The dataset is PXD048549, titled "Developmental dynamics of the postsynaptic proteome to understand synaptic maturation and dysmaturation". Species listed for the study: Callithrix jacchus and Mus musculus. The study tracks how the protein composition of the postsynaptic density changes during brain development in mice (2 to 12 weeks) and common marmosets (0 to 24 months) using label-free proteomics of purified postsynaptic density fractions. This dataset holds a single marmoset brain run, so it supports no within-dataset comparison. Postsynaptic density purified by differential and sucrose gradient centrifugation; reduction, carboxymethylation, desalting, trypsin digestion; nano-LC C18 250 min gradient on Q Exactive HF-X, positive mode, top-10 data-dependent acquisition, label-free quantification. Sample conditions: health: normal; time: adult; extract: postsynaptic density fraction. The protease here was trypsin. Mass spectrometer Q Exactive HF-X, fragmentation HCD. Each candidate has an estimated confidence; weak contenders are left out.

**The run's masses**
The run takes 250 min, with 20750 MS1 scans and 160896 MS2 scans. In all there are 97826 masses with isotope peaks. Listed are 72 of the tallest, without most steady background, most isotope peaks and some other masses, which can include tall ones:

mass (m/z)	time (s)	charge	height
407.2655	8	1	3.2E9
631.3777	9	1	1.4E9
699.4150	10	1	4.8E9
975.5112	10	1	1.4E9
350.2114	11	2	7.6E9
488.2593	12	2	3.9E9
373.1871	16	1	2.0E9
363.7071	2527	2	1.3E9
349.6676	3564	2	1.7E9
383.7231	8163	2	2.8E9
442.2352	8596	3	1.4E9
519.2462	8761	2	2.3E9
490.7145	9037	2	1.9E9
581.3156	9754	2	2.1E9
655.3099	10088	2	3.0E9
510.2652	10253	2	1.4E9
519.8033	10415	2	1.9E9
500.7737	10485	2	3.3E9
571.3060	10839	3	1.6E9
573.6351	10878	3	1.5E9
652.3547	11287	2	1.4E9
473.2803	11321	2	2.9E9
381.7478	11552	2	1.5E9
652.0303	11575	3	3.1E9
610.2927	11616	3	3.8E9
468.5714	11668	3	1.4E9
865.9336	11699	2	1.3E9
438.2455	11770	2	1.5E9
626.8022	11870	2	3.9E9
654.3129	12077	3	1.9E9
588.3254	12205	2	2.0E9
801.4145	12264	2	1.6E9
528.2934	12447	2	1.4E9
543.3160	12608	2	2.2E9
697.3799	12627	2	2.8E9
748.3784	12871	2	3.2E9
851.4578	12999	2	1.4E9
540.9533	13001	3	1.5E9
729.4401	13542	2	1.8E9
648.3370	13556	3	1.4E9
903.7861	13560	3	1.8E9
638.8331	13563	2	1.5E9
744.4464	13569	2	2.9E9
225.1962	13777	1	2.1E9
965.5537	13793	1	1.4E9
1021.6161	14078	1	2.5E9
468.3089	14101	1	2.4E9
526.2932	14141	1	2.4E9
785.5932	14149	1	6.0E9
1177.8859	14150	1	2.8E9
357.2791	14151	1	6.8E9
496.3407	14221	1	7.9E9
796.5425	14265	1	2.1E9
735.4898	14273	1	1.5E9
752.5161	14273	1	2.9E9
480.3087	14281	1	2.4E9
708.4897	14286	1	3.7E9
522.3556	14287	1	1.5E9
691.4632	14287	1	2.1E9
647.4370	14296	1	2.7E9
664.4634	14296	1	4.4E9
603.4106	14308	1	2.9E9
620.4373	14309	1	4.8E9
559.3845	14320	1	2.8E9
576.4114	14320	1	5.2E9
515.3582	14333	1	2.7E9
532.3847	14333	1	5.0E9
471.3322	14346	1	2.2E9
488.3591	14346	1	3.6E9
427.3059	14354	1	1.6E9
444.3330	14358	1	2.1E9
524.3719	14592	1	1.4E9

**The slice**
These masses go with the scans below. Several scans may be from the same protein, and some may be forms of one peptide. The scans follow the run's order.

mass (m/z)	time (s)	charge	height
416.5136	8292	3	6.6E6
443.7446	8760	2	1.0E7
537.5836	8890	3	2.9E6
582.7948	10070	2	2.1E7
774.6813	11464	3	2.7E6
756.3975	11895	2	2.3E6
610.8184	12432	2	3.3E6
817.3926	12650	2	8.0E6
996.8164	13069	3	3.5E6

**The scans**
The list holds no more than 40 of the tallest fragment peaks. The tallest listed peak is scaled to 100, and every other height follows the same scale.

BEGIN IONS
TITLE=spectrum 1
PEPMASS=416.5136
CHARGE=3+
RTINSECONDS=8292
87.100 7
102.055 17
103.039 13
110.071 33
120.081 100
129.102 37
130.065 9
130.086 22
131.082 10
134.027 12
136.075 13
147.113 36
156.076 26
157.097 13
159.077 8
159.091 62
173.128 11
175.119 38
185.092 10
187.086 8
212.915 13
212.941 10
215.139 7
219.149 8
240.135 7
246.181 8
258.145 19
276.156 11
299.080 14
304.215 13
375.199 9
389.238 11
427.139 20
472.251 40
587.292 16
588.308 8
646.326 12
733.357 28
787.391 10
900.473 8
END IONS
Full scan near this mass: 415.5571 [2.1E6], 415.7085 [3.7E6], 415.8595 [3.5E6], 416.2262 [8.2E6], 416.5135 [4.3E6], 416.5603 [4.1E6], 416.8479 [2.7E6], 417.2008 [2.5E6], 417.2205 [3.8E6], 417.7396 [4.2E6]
Interpreted peaks:
102.055	Imm-E
110.071	Imm-H
134.027	a1
136.075	Imm-Y
159.091	Imm-W
175.119	y1
299.080	b2
375.199	y3
427.139	b3
472.251	y4
Top hit: C(cm)HQYWPAER (confident, 98%)
Protein: Receptor-type tyrosine-protein phosphatase S (PTPRD, A0A8I3X5Q5) (or a close relative)

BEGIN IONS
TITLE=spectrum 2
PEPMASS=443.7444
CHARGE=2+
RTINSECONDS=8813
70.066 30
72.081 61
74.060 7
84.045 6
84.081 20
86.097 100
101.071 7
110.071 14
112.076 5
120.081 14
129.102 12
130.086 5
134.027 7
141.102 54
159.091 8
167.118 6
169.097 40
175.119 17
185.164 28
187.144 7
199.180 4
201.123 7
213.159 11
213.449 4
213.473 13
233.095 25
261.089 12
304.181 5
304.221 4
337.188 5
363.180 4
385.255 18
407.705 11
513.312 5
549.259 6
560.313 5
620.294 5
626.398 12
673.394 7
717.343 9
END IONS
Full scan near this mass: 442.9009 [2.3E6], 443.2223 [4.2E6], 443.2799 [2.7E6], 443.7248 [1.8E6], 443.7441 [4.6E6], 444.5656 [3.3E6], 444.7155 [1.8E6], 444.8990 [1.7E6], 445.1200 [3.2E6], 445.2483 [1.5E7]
Interpreted peaks:
70.066	Imm-P
72.081	Imm-V
84.045	Imm-Q-NH3
86.097	Imm-L/I
101.071	Imm-Q
175.119	y1
233.095	a2
261.089	b2
385.255	y3
513.312	y4
626.398	y5
Top hit: VC(cm)LQPIR (probable, 90%)
Protein: Receptor-type tyrosine-protein phosphatase S (PTPRD, A0A8I3X5Q5) (or a close relative)

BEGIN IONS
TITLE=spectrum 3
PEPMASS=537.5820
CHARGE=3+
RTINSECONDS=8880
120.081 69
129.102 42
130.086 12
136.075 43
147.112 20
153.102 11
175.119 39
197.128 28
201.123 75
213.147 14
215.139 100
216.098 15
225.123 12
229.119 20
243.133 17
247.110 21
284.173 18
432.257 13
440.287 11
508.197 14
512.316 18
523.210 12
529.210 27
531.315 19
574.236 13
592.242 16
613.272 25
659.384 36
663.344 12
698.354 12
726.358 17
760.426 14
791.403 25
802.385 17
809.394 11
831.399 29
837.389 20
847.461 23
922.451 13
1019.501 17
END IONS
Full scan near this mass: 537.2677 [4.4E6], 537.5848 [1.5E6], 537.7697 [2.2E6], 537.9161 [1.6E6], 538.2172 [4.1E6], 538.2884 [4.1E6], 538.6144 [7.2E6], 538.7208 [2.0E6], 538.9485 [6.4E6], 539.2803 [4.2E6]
Interpreted peaks:
175.119	y1
574.236	b5-H2O
592.242	b5
663.344	y5
791.403	y6
922.451	y7
1019.501	y8
Top hit: HTTDHPMQC(cm)ILTR (probable, 90%)
Protein: E3 ubiquitin-protein ligase KCMF1 (Kcmf1, Q80UY2, Mus musculus)

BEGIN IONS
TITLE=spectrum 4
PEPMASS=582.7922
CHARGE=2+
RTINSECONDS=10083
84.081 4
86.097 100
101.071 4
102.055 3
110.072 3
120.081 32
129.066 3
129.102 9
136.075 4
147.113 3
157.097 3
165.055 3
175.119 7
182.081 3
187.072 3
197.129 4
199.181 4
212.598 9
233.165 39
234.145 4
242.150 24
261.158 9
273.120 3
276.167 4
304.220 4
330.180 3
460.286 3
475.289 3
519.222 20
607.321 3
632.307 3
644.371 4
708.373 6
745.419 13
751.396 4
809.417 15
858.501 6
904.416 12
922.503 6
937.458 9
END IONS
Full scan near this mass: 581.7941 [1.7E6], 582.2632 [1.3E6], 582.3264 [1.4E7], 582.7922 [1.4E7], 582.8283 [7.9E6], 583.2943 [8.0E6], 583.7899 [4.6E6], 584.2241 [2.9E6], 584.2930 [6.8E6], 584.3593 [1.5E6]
Interpreted peaks:
84.081	Imm-K-NH3
86.097	Imm-L/I
120.081	Imm-F
129.102	y1-H2O
147.113	y1
233.165	a2
261.158	b2
273.120	internal SAN
330.180	b3-H2O
519.222	y4
632.307	y5
904.416	b8
Top hit: FISANLPC(cm)NK (confident, 99%)
Protein: Receptor-type tyrosine-protein phosphatase S (PTPRD, A0A8I3X5Q5)
Looks chimeric with: GAILTTM(ox)LATR/2 at m/z 582.32, with b2 129.066, y1 175.119, b3 242.150, y2 276.167, y4 460.286, y5 607.321, y6 708.373, y7 809.417, y8 922.503

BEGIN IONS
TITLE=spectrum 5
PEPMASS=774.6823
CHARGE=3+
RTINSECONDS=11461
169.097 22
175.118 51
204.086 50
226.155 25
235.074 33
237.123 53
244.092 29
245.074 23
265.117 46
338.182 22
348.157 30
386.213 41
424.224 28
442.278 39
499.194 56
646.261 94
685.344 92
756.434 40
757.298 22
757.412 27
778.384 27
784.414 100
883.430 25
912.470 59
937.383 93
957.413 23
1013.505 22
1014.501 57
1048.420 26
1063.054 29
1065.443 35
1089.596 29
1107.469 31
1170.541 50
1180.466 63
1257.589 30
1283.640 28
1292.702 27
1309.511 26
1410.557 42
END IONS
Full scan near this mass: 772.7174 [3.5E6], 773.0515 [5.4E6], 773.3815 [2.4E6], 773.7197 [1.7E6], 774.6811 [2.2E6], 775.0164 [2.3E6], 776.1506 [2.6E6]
Interpreted peaks:
169.097	internal PA
175.118	y1
244.092	internal DQ
245.074	internal ED
338.182	y2
386.213	b3
499.194	y3
646.261	y4
685.344	b6
757.298	y5-NH3
784.414	b7
912.470	b8
937.383	y6
1013.505	b9
1048.420	y7-NH3
1065.443	y7
1180.466	y8
1257.589	b11
1309.511	y9
1410.557	y10
Top hit: TQRPAMVQTEDQYQFC(cm)YR (confident, 99%)
Protein: Receptor-type tyrosine-protein phosphatase S (PTPRD, A0A8I3X5Q5)

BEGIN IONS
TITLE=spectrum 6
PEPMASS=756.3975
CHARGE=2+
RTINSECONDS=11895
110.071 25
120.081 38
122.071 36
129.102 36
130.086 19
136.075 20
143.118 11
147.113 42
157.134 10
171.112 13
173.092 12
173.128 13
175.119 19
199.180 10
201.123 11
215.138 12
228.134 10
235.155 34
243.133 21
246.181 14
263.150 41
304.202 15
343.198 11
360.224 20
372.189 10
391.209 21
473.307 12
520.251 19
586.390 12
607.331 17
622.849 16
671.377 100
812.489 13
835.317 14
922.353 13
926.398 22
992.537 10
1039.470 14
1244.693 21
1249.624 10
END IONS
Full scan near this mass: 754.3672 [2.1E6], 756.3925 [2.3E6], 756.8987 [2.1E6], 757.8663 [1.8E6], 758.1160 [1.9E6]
Interpreted peaks:
110.071	Imm-H
129.102	y1-H2O
130.086	y1-NH3
147.113	y1
246.181	y2
343.198	y3-NH3
360.224	y3
473.307	y4
586.390	y5
926.398	b7
1039.470	b8
Top hit: QNM(ox)DHQRLLNVK (possible, 60%)
Protein: Keratin 12 (KRT12, F6Z258) (or a close relative), if the peptide is right

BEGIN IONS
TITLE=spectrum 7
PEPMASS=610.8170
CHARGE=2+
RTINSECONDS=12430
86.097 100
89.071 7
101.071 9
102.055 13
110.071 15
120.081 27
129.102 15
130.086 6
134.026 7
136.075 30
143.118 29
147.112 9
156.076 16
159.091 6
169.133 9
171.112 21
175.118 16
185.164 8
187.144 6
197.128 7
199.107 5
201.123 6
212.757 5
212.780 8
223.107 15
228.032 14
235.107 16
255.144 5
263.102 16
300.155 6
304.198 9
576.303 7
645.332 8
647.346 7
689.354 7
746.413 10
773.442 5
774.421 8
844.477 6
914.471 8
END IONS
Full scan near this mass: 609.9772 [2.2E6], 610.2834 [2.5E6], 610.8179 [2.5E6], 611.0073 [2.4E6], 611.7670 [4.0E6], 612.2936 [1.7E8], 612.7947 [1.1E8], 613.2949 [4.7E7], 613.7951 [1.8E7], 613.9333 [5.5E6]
Interpreted peaks:
86.097	Imm-L/I
102.055	Imm-E
110.071	Imm-H
136.075	Imm-Y
143.118	a2
156.076	y1
171.112	b2
255.144	y2
300.155	b3
576.303	b5
645.332	y5
Top hit: GLEYLYLNVH (confident, 99%)
Protein: Dynein light intermediate chain (DYNC1LI1, U3DNE9)

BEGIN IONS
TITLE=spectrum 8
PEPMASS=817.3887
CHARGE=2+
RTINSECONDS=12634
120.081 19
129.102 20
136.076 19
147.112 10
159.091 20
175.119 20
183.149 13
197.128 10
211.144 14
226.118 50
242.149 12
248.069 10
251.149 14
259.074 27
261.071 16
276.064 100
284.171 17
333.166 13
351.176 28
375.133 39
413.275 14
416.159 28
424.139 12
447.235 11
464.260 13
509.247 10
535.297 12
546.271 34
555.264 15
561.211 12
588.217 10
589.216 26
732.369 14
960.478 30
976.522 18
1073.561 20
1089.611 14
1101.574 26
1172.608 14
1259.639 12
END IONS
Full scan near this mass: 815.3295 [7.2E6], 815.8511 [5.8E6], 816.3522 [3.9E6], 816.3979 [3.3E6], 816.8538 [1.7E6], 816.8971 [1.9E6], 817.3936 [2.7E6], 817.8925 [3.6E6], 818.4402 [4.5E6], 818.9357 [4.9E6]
Interpreted peaks:
129.102	y1-H2O
136.076	Imm-Y
147.112	y1
159.091	Imm-W
248.069	a2
276.064	b2
284.171	y2
375.133	b3
447.235	y3
561.211	b4
732.369	y6
960.478	y8
1073.561	y9
1259.639	y10
Top hit: C(cm)NVWILDGDLYHK (confident, 99%)
Protein: Dynein light intermediate chain (DYNC1LI1, U3DNE9) (or a close relative)

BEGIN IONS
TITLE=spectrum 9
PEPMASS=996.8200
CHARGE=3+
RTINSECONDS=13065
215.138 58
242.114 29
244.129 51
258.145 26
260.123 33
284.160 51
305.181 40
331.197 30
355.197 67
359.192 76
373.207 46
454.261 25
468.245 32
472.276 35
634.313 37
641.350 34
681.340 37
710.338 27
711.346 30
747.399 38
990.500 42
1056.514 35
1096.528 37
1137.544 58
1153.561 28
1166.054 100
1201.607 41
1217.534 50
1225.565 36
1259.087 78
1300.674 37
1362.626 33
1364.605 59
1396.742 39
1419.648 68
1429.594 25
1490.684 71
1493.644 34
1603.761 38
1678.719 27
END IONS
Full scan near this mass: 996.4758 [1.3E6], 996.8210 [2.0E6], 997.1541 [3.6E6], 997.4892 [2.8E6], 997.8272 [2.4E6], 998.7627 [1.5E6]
Interpreted peaks:
215.138	b2
242.114	internal TSA-H2O
258.145	internal SAV
260.123	internal TSA
284.160	b3-H2O
305.181	y3
355.197	b4-H2O
359.192	internal TSAV
373.207	b4
454.261	b5-H2O
468.245	y4
472.276	b5
710.338	y6
1096.528	y10
1137.544	y21^2
1166.054	y22^2
1225.565	y11
1259.087	y23^2
1362.626	y12
1419.648	y13
1490.684	y14
1603.761	y15
Top hit: ITSAVWGPLGEC(cm)IIAGHESGELNQYSAK (confident, 99%)
Protein: Eukaryotic translation initiation factor 3 subunit I (EIF3I, F6QB54)

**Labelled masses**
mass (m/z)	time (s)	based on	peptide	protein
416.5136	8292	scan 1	C(cm)HQYWPAER	PTPRD (or a close relative)
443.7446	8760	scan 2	VC(cm)LQPIR	PTPRD (or a close relative)
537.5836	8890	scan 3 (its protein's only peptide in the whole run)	HTTDHPMQC(cm)ILTR	Kcmf1 (rests on one peptide)
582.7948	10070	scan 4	FISANLPC(cm)NK	PTPRD
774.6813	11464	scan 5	TQRPAMVQTEDQYQFC(cm)YR	PTPRD
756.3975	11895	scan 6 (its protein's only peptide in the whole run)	QNM(ox)DHQRLLNVK (uncertain)	KRT12 (or a close relative), if the peptide is right (rests on one peptide)
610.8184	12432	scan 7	GLEYLYLNVH	DYNC1LI1
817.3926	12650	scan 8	C(cm)NVWILDGDLYHK	DYNC1LI1 (or a close relative)
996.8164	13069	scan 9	ITSAVWGPLGEC(cm)IIAGHESGELNQYSAK	EIF3I

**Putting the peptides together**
- Scans 1, 2, 4 and 5: 4 peptides of Receptor-type tyrosine-protein phosphatase S (PTPRD, A0A8I3X5Q5). These scans cover residues 1679-1688, 1704-1710, 1772-1780 and 1899-1916 of its 1930 residues. 2 of the peptides could also come from a close relative.
- Scans 7 and 8: 2 peptides of Dynein light intermediate chain (DYNC1LI1, U3DNE9). These scans cover residues 98-107 and 117-129 of its 523 residues. 1 of the peptides could also come from a close relative.